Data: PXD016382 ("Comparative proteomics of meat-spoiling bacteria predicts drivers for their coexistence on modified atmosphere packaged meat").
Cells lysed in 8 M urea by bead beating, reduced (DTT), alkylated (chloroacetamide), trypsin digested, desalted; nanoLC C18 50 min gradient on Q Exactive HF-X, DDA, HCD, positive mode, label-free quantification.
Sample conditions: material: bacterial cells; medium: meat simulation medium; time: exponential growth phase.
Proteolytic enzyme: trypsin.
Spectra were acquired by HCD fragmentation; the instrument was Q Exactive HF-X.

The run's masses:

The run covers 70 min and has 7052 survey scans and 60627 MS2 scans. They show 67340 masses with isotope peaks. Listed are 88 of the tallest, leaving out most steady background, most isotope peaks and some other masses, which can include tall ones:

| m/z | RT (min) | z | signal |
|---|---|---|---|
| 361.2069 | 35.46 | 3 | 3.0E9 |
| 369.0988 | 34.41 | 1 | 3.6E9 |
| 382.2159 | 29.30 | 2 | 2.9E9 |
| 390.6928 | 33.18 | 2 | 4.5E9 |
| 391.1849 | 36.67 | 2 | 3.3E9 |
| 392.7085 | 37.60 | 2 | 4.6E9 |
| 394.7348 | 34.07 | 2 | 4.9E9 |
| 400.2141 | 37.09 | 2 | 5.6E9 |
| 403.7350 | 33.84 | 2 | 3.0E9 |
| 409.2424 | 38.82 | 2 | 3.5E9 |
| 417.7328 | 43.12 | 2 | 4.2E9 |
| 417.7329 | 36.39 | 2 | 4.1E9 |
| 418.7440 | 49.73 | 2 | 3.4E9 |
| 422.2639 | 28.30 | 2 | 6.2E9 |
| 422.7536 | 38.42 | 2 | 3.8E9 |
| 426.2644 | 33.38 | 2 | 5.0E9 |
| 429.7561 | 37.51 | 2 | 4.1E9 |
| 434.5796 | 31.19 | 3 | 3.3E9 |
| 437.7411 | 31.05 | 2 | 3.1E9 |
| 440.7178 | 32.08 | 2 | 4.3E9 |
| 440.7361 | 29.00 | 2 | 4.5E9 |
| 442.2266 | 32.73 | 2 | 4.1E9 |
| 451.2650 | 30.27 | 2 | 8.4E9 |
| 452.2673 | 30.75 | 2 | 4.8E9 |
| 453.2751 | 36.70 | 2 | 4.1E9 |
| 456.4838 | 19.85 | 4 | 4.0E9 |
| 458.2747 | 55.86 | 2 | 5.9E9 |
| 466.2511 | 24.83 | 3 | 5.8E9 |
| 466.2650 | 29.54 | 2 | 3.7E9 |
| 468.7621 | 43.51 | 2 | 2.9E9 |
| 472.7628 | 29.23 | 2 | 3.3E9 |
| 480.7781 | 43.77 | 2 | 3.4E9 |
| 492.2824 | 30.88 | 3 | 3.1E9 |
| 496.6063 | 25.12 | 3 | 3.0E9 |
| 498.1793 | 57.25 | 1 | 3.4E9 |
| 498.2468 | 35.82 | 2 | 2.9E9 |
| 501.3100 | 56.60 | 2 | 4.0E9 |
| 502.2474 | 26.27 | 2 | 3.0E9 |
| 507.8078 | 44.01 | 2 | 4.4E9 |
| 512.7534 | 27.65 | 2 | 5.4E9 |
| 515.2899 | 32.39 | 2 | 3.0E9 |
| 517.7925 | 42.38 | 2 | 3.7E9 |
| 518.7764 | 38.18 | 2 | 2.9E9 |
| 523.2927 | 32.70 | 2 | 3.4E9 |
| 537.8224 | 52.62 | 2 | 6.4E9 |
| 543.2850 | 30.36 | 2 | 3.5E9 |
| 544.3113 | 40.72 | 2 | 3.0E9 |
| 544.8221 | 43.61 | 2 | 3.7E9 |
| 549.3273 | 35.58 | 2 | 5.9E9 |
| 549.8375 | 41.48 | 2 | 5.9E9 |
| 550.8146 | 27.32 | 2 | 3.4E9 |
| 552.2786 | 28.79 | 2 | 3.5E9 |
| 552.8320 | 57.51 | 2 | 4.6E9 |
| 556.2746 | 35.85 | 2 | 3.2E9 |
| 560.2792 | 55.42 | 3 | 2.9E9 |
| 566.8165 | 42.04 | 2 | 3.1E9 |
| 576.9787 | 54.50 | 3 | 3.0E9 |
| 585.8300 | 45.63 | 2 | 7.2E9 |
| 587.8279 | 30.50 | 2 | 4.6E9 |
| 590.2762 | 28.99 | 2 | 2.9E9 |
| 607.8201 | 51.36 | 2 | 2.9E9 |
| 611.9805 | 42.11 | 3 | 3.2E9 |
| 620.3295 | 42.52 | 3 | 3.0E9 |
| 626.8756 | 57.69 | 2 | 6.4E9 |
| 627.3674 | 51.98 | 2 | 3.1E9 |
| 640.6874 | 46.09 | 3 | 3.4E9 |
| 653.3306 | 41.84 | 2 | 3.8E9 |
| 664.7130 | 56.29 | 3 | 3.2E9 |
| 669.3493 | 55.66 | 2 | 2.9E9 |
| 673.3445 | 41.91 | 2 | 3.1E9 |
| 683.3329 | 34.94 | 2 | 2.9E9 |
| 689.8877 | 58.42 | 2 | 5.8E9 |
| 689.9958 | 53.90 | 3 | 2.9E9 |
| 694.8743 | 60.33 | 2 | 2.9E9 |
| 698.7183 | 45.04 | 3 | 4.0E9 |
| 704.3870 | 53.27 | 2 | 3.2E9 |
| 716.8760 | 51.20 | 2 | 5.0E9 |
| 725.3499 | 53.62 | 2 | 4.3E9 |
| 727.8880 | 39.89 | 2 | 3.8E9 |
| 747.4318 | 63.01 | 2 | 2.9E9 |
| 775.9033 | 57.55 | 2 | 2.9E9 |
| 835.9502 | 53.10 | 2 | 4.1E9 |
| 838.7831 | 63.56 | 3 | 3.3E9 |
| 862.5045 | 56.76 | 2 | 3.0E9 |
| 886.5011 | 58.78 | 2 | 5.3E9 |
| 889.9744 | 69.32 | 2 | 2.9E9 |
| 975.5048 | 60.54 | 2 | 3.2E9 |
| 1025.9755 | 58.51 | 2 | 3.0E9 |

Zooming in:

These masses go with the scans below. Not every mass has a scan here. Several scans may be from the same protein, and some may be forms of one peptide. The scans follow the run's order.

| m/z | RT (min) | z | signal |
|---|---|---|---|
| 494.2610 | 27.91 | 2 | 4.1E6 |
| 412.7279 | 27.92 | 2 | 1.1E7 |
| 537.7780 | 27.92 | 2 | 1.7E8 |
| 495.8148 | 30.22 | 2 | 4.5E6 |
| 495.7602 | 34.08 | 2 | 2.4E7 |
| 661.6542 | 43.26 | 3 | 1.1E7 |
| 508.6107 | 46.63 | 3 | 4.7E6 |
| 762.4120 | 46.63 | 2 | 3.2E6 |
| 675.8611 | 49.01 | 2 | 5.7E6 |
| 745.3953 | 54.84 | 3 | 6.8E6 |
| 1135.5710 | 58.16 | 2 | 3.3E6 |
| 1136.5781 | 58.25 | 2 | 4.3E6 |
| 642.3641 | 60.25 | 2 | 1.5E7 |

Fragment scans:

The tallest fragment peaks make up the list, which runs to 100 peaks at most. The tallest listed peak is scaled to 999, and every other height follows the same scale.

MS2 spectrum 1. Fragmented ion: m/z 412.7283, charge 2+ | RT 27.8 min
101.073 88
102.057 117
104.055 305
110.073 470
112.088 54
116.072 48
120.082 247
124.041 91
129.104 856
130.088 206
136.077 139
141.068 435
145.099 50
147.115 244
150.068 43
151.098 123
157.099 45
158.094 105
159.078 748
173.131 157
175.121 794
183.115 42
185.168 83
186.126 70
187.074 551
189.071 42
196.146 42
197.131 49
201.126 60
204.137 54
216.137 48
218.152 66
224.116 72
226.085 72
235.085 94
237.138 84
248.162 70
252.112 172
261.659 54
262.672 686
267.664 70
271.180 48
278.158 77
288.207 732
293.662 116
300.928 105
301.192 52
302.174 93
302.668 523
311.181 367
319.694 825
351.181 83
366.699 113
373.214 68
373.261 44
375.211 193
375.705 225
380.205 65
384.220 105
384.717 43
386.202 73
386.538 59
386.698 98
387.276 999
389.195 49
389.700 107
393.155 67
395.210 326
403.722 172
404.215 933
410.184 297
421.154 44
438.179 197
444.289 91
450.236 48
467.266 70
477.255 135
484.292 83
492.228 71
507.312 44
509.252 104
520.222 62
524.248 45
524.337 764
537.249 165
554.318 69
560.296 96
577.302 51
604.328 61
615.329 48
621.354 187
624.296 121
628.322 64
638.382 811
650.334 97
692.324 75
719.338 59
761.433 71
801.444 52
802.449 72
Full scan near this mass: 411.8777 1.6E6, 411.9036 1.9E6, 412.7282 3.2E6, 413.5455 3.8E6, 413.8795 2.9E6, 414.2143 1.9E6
Peptide: GENHVLR
Confidence in the match: 95%
Protein: Amino acid ABC transporter ATP-binding protein (KII88_01915, A0AB35FY04)
Fragment annotation:
immonium E 102.057
immonium H 110.073
immonium R-NH3 112.088
y1-NH3 158.094
a2 159.078
y1 175.121
b2 187.074
int NH-CO 224.116
int HV 237.138
int NH 252.112
y4++ 262.672
y2-NH3 271.180
y2 288.207
y5-NH3++ 311.181
y5++ 319.694
int NHV 351.181
y6-H2O++ 375.211
y6-NH3++ 375.705
y6++ 384.220
y3 387.276
precursor-H2O++ 403.722
precursor-NH3++ 404.215
a4 410.184
b4-NH3 421.154
b4 438.179
y4-NH3 507.312
a5 509.252
b5-NH3 520.222
y4 524.337
b5 537.249
y5-NH3 621.354
y5 638.382
b6 650.334

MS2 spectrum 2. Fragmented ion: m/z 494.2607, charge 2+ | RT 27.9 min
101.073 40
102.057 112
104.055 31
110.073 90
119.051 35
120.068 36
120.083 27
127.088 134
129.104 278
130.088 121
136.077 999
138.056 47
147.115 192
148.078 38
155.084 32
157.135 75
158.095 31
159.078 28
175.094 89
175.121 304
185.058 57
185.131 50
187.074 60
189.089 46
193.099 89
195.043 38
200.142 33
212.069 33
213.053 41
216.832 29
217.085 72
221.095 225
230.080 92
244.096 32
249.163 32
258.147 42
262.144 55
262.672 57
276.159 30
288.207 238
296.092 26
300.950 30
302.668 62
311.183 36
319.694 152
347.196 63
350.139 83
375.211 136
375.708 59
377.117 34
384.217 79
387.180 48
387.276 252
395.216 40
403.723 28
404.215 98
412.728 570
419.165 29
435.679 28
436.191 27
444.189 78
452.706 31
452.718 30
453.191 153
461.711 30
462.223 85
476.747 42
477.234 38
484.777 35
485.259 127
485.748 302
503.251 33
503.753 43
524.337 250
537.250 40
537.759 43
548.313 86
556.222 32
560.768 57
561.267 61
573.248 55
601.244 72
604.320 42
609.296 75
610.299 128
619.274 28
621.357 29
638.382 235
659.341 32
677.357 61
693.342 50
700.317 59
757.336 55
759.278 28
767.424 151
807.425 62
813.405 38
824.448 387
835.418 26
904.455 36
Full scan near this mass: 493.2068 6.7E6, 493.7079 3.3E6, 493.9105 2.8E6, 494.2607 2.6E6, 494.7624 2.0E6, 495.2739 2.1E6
Relative to scan 1, this peptide measures about 163.06 Da heavier. The two peak together, so the shorter may have broken off the longer in the ion source. The peaks in common include that scan's y1, y2, y3, y4, y4++, y5, y5++ and y6++. Moved by the same mass: scan 1's b2 to 350.139 (b3 here), b4 to 601.244 (b5 here), b5 to 700.317 (b6 here), b6 to 813.405 (b7 here).
Peptide: YGENHVLR
Confidence in the match: 99%
Protein: Amino acid ABC transporter ATP-binding protein (KII88_01915, A0AB35FY04)
Fragment annotation:
immonium E 102.057
immonium H 110.073
immonium Y 136.077
y1-NH3 158.095
int GE-CO 159.078
y1 175.121
int GE 187.074
a2 193.099
b2 221.095
int EN 244.096
y4++ 262.672
y2 288.207
y5-NH3++ 311.183
y5++ 319.694
b3 350.139
y6-H2O++ 375.211
y6++ 384.217
y3 387.276
y7-H2O++ 403.723
y7-NH3++ 404.215
y7++ 412.728
precursor-H2O++ 485.259
precursor-NH3++ 485.748
y4 524.337
a5 573.248
b5 601.244
y5-NH3 621.357
y5 638.382
b6 700.317
y6 767.424
y7-NH3 807.425
b7 813.405
y7 824.448

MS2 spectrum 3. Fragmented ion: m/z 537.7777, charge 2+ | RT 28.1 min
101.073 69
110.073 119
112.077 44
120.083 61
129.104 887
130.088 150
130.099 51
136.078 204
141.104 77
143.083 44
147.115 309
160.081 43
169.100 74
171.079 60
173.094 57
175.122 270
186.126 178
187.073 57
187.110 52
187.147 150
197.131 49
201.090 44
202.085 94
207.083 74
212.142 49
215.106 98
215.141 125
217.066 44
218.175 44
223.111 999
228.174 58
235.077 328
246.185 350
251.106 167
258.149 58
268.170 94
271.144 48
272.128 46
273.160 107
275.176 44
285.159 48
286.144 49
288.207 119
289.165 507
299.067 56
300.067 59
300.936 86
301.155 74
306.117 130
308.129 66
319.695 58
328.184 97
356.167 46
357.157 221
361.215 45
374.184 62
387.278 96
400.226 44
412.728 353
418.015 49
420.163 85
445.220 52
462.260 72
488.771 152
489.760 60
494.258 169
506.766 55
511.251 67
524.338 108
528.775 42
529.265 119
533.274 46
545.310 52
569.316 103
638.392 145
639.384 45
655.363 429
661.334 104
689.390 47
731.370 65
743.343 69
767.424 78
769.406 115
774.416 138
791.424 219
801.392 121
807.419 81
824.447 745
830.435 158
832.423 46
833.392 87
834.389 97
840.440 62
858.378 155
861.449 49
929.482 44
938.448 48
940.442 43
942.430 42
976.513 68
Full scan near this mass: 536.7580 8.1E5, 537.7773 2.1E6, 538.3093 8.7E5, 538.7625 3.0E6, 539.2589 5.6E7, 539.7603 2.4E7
Compared with scan 2, the neutral mass is about 87.03 Da heavier. The two peak together, so the shorter may have broken off the longer in the ion source. Shared peaks include that scan's y1, y2, y3, y4, y5++, y6, y7 and y7++. Moved by the same mass: that scan's b2 to 308.129 (b3 here).
Peptide: SYGENHVLR
Confidence in the match: 99%
Protein: Amino acid ABC transporter ATP-binding protein (KII88_01915, A0AB35FY04)
Fragment annotation:
immonium H 110.073
immonium Y 136.078
y1 175.122
a2 223.111
b2 251.106
y2 288.207
b3 308.129
y5++ 319.695
y3 387.278
y7++ 412.728
y8++ 494.258
y4 524.338
precursor-H2O++ 528.775
precursor-NH3++ 529.265
y6 767.424
y7-NH3 807.419
y7 824.447

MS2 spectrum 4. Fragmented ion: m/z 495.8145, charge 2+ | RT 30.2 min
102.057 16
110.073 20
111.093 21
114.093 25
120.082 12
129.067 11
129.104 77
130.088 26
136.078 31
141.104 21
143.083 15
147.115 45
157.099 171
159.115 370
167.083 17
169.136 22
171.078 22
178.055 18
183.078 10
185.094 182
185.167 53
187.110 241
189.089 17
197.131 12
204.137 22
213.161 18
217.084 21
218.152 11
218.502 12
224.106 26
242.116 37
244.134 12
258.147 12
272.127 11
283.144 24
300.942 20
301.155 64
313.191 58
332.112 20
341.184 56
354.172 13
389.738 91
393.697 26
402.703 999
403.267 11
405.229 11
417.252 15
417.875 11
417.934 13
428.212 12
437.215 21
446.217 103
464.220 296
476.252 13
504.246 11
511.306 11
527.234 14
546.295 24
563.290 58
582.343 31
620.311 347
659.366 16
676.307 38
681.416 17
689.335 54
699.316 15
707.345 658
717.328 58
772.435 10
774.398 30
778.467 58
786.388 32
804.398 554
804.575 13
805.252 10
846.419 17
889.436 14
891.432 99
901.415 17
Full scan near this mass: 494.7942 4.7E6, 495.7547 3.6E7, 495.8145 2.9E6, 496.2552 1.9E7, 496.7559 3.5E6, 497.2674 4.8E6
Peptide: VLPVAHVQK
Confidence in the match: 75%
Protein: asparaginase (KII88_07845, A0AB35G0S2), if the peptide is right
Fragment annotation:
immonium H 110.073
y1-H2O 129.104
y1-NH3 130.088
y1 147.115
a2 185.167
b2 213.161
y2-NH3 258.147
y7++ 389.738
y4 511.306
y5 582.343
y6 681.416
y7 778.467

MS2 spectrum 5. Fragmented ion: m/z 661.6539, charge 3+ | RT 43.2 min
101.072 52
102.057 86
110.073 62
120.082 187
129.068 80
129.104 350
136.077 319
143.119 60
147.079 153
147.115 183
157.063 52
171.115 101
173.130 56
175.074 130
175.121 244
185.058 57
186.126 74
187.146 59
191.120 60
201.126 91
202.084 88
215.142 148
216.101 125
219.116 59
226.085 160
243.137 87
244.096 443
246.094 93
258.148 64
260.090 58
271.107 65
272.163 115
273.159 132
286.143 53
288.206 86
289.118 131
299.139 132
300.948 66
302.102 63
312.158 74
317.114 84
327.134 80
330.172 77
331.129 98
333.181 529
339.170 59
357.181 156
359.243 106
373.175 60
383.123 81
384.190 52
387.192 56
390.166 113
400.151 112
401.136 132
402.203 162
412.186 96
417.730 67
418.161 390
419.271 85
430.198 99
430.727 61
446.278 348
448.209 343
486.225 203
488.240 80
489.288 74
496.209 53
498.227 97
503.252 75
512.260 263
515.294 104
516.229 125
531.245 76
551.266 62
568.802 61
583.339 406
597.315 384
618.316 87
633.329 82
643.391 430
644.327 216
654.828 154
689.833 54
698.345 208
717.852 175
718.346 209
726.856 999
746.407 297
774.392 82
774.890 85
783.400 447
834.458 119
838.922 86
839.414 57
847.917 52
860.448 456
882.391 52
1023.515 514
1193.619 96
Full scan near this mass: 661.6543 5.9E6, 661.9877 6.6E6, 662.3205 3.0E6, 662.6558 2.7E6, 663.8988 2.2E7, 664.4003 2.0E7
Peptide: SSNELGSDGLYNYHSALR
Confidence in the match: 99%
Protein: asparaginase (KII88_07845, A0AB35G0S2)
Fragment annotation:
immonium E 102.057
immonium H 110.073
immonium Y 136.077
int LG-CO 143.119
a2 147.079
b2-H2O 157.063
int LG 171.115
b2 175.074
y1 175.121
int SN 202.084
int EL-CO 215.142
int NE-CO 216.101
int NE-H2O 226.085
int EL 243.137
int NE 244.096
int LGS 258.148
int GSD 260.090
b3-H2O 271.107
int SAL 272.163
int DGL 286.143
y2 288.206
b3 289.118
int GSDG 317.114
int SNE 331.129
int NEL-H2O 339.170
int NEL 357.181
y3 359.243
int LGSD 373.175
int ELGS 387.192
a4 390.166
b4-H2O 400.151
b4-NH3 401.136
b4 418.161
y7++ 430.727
y4 446.278
y8-H2O++ 503.252
y8++ 512.260
b5 531.245
y9++ 568.802
y5 583.339
y10++ 597.315
y11++ 654.828
y12-NH3++ 689.833
y12++ 698.345
y13-H2O++ 717.852
y13-NH3++ 718.346
y13++ 726.856
y6 746.407
y14-H2O++ 774.392
y14-NH3++ 774.890
y14++ 783.400
y15-H2O++ 838.922
y15-NH3++ 839.414
y15++ 847.917
y7 860.448
y8 1023.515
y10 1193.619

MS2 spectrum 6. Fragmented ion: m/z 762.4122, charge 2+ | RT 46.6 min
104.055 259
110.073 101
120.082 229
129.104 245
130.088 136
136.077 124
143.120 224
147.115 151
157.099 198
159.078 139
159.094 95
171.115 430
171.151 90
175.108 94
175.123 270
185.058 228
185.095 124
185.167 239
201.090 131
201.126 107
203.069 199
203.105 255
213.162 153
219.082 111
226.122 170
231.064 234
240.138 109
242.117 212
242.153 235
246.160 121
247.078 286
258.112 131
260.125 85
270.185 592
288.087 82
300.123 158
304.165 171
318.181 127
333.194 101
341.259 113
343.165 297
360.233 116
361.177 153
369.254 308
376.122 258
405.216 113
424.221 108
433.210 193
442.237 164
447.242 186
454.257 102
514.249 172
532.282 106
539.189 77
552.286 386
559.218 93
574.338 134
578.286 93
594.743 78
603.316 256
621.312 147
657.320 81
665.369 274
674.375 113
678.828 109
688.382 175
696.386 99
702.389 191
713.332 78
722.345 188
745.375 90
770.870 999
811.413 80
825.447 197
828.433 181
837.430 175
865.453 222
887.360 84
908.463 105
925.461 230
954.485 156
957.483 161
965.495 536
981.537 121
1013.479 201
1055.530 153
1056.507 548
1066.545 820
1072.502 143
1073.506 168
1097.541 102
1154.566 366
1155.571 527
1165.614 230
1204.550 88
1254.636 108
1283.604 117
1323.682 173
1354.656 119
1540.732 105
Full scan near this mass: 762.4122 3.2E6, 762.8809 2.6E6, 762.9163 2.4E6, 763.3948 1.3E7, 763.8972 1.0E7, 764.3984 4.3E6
Peptide: GVLVVMNDEIHAAR
Confidence in the match: 99%
Protein: asparaginase (KII88_07845, A0AB35G0S2)
Fragment annotation:
immonium M 104.055
immonium H 110.073
a2 129.104
b2 157.099
y1 175.123
y2 246.160
b3 270.185
a4 341.259
b4 369.254
y4 454.257
y10++ 578.286
y6 696.386
y7 811.413
b8 828.433
y8 925.461
b9 957.483
y9 1056.507
y10 1155.571
y11 1254.636
Probably co-isolated: VAAEGMTYVAVDGNK (2+, m/z 762.88): y1 147.115, b2 171.115, b3 242.153, y3 318.181, y4 433.210, y5 532.282, y6 603.316, y7 702.389, y8 865.453, y10 1097.541, y11 1154.566, y12 1283.604, y13 1354.656

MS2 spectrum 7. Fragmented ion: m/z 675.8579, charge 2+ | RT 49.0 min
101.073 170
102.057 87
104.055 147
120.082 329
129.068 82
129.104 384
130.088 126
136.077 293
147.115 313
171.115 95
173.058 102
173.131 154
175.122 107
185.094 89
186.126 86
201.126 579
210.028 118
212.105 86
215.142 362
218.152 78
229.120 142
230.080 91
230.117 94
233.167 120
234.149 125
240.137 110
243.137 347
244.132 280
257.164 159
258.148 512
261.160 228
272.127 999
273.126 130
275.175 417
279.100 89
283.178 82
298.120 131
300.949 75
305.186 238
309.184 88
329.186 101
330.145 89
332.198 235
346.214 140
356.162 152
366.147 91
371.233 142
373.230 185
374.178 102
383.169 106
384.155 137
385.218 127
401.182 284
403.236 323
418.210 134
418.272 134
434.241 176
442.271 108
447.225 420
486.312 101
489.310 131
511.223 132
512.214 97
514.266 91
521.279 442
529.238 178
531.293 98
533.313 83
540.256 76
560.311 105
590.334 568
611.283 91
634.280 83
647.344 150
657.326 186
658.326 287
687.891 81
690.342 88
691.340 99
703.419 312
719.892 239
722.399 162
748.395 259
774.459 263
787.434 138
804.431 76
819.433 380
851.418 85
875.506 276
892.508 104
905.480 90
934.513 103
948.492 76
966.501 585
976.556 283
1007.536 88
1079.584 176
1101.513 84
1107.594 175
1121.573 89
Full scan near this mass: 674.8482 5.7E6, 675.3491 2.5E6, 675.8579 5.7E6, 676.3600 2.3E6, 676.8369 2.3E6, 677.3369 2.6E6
Peptide: DGVIFATSIN[Deamidated]GQK
Confidence in the match: 99%
Protein: asparaginase (KII88_07845, A0AB35G0S2)
Fragment annotation:
immonium Q 101.073
immonium F 120.082
y1-H2O 129.104
y1-NH3 130.088
y1 147.115
b2 173.058
a3 244.132
y2-H2O 257.164
y2-NH3 258.148
b3 272.127
y2 275.175
y3 332.198
y4 447.225
y10-H2O++ 531.293
y5 560.311
y6 647.344
y7 748.395
y8 819.433
y9-H2O 948.492
y9 966.501
y10 1079.584

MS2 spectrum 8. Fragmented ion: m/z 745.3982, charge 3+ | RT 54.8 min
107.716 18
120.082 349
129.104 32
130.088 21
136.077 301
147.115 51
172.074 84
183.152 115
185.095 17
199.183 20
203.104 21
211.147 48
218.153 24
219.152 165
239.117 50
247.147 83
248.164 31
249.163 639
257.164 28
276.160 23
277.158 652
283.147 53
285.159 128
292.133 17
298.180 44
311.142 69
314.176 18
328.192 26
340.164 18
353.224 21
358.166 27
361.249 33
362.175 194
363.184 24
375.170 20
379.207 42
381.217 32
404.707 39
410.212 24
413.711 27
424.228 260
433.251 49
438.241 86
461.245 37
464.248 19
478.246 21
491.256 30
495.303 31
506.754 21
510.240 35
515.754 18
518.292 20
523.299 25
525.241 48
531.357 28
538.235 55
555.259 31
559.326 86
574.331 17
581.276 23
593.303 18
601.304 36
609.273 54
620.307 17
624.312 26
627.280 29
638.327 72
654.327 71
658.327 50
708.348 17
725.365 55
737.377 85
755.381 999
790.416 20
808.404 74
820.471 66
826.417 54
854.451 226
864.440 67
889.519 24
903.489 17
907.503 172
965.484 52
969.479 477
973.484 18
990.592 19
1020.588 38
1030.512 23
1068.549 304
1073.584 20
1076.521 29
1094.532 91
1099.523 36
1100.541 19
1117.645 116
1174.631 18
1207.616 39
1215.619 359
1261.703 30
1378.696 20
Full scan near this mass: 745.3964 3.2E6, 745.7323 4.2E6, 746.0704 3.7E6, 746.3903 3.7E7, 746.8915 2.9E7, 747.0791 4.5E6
Peptide: THTTNVATFGSPISGTMGLLTK
Confidence in the match: 99%
Protein: asparaginase (KII88_07845, A0AB35G0S2)
Fragment annotation:
immonium F 120.082
y1-H2O 129.104
y1-NH3 130.088
y1 147.115
b2 239.117
y2 248.164
b3 340.164
y3 361.249
b7++ 363.184
b8-H2O++ 404.707
b8++ 413.711
b9-H2O++ 478.246
b10-H2O++ 506.754
b10++ 515.754
y5 531.357
b5-NH3 538.235
b5 555.259
y11++ 559.326
b6 654.327
b7 725.365
b8-H2O 808.404
y8 820.471
b8 826.417
y9 907.503
b9 973.484
y10 1020.588
b10 1030.512
b11-H2O 1099.523
y11 1117.645
y13 1261.703
Probably co-isolated: LYFVDVPGYGYAK (2+, m/z 746.39): y2 218.153, b2 277.158, y3 381.217, b3 424.228, y4 438.241, b4 523.299, y5 601.304, b5 638.327, y6 658.327, y7 755.381, y8 854.451, y9 969.479, y10 1068.549, y11 1215.619

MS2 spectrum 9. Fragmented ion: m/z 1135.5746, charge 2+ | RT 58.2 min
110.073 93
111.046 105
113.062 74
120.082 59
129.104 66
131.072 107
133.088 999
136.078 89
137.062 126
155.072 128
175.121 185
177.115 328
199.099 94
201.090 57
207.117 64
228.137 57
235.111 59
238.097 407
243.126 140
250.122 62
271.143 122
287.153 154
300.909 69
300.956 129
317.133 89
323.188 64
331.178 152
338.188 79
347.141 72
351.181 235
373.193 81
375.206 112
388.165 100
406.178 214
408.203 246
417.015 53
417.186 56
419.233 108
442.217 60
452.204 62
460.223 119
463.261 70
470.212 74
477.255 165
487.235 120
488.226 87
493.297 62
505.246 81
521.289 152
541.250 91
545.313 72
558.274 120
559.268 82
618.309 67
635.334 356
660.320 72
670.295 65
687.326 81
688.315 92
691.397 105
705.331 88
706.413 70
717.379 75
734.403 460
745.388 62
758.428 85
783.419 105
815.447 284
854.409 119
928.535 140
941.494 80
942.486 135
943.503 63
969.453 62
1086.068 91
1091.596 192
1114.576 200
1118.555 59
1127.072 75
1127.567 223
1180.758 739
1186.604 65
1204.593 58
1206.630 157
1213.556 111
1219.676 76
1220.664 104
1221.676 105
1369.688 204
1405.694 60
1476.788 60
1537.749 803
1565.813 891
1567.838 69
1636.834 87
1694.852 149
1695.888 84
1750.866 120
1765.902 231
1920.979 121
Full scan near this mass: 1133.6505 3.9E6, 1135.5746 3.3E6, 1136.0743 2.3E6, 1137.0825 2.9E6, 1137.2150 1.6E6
Peptide: SFNGVAEPVYDYLGGGVQLER
Confidence in the match: 99%
Protein: asparaginase (KII88_07845, A0AB35G0S2)
Fragment annotation:
immonium F 120.082
immonium Y 136.078
y1 175.121
a2 207.117
int GVA 228.137
b2 235.111
int NGV 271.143
b4-H2O 388.165
b4 406.178
a5 477.255
b5-H2O 487.235
b5-NH3 488.226
b5 505.246
y4 545.313
b6-H2O 558.274
b6-NH3 559.268
b7-H2O 687.326
b7 705.331
y7 758.428
y14++ 783.419
y8 815.447
y9 928.535
y10 1091.596
precursor-NH3++ 1127.072
y11 1206.630
y12 1369.688
y14 1565.813
y15 1694.852
y16 1765.902

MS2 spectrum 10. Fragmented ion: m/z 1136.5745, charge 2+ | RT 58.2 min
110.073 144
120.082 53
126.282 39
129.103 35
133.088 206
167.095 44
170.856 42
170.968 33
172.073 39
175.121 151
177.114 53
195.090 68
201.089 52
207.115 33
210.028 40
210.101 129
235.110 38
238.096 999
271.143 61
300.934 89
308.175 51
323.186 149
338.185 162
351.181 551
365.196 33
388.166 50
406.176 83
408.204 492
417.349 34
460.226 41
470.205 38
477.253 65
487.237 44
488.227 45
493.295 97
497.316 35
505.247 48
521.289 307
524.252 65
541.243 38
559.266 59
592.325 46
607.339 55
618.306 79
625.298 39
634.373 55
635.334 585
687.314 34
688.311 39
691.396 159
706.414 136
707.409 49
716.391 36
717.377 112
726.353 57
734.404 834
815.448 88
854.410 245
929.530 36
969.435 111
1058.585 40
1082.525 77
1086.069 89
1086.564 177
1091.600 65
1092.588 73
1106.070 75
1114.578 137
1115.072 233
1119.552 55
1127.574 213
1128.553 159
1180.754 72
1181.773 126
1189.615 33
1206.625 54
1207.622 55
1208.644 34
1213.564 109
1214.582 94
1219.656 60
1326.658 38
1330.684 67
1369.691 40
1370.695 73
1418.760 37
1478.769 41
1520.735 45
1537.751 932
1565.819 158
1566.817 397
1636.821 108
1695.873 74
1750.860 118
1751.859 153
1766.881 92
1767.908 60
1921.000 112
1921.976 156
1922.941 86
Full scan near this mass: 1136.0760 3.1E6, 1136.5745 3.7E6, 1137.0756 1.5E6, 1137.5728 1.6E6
Peptide: SFNGVAEPVYDYLGGGVQLER with an M+2 precursor
Confidence in the match: 90%
Protein: asparaginase (KII88_07845, A0AB35G0S2)
Fragment annotation:
immonium F 120.082
y1 175.121
a2 207.115
b2 235.110
b4-H2O 388.166
b4 406.176
a5 477.253
b5-H2O 487.237
b5 505.247
b7-H2O 687.314
b7-H2O iso1 688.311
y8 815.448
y10 1091.600
y11 1206.625
y11 iso1 1207.622
y12 1369.691
y12 iso1 1370.695
y14 1565.819
y14 iso1 1566.817
y18 1921.976

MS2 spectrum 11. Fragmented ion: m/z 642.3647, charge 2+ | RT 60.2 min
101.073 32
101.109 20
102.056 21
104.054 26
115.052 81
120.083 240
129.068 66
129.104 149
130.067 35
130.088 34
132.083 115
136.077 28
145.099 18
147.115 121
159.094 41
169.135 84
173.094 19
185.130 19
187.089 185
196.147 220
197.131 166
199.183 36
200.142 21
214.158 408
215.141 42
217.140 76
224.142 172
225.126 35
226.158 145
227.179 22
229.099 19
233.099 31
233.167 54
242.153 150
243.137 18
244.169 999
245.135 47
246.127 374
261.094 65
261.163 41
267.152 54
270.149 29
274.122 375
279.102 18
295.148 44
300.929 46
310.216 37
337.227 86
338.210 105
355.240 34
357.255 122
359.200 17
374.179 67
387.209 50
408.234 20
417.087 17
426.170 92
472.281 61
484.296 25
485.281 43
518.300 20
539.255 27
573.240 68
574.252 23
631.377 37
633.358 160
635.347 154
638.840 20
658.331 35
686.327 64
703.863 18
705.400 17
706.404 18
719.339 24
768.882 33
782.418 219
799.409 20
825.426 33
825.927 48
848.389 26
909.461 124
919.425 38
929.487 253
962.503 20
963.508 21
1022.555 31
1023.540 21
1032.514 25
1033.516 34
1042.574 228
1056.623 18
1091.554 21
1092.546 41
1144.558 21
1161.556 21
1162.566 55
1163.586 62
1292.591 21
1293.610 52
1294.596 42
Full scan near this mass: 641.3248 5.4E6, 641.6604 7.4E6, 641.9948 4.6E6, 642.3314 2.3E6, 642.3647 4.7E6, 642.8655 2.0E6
Peptide: QIIFFYDLPK
Confidence in the match: 99%
Protein: asparaginase (KII88_07845, A0AB35G0S2)
Fragment annotation:
a1 101.073
immonium K 101.109
immonium F 120.083
y1-H2O 129.104
y1-NH3 130.088
immonium Y 136.077
y1 147.115
int II-CO 199.183
a2 214.158
b2-H2O 224.142
b2-NH3 225.126
y2-H2O 226.158
int II 227.179
int IF-CO 233.167
b2 242.153
y2 244.169
int IF 261.163
int FF-CO 267.152
int YD 279.102
int FF 295.148
b3-H2O 337.227
b3-NH3 338.210
b3 355.240
y3 357.255
int IFF 408.234
int FYD 426.170
y4 472.281
b4-H2O 484.296
b4-NH3 485.281
int FYDL 539.255
int FFYD 573.240
precursor-H2O++ 633.358
y5 635.347
y6 782.418
b7-H2O 909.461
y7 929.487
b8-H2O 1022.555
b8-NH3 1023.540
y8 1042.574
Probably co-isolated: SWLMELAEEQFAKDPK (3+, m/z 641.32): b2 274.122, y3 359.200, b3 387.209, y6 705.400, y8 962.503, y9 1091.554

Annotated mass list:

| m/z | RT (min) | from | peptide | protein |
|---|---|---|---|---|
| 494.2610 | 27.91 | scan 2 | YGENHVLR | Amino acid ABC transporter ATP-binding protein (A0AB35FY04) |
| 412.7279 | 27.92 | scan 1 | GENHVLR | Amino acid ABC transporter ATP-binding protein (A0AB35FY04) |
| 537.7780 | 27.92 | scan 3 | SYGENHVLR | Amino acid ABC transporter ATP-binding protein (A0AB35FY04) |
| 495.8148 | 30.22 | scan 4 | VLPVAHVQK (uncertain) | asparaginase (A0AB35G0S2), if the peptide is right |
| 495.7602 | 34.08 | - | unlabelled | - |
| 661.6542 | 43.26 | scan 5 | SSNELGSDGLYNYHSALR | asparaginase (A0AB35G0S2) |
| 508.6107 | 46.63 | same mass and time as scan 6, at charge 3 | GVLVVMNDEIHAAR | asparaginase (A0AB35G0S2) |
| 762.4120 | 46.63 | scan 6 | GVLVVMNDEIHAAR | asparaginase (A0AB35G0S2) |
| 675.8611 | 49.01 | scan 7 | DGVIFATSIN[Deamidated]GQK | asparaginase (A0AB35G0S2) |
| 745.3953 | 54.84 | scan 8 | THTTNVATFGSPISGTMGLLTK | asparaginase (A0AB35G0S2) |
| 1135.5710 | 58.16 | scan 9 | SFNGVAEPVYDYLGGGVQLER | asparaginase (A0AB35G0S2) |
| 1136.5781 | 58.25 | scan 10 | SFNGVAEPVYDYLGGGVQLER with an M+2 precursor | asparaginase (A0AB35G0S2) |
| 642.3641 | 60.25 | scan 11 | QIIFFYDLPK | asparaginase (A0AB35G0S2) |

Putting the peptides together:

- Scans 1, 2 and 3: 3 peptides of Amino acid ABC transporter ATP-binding protein (KII88_01915, A0AB35FY04). These scans cover residues 18-26 of its 250 residues.
- Scans 5, 6, 7, 8, 9, 10 and 11: 6 peptides of asparaginase (KII88_07845, A0AB35G0S2). These scans cover residues 112-129, 140-153, 158-179, 181-190 and 262-295 of its 320 residues. Scan 4 may belong here too.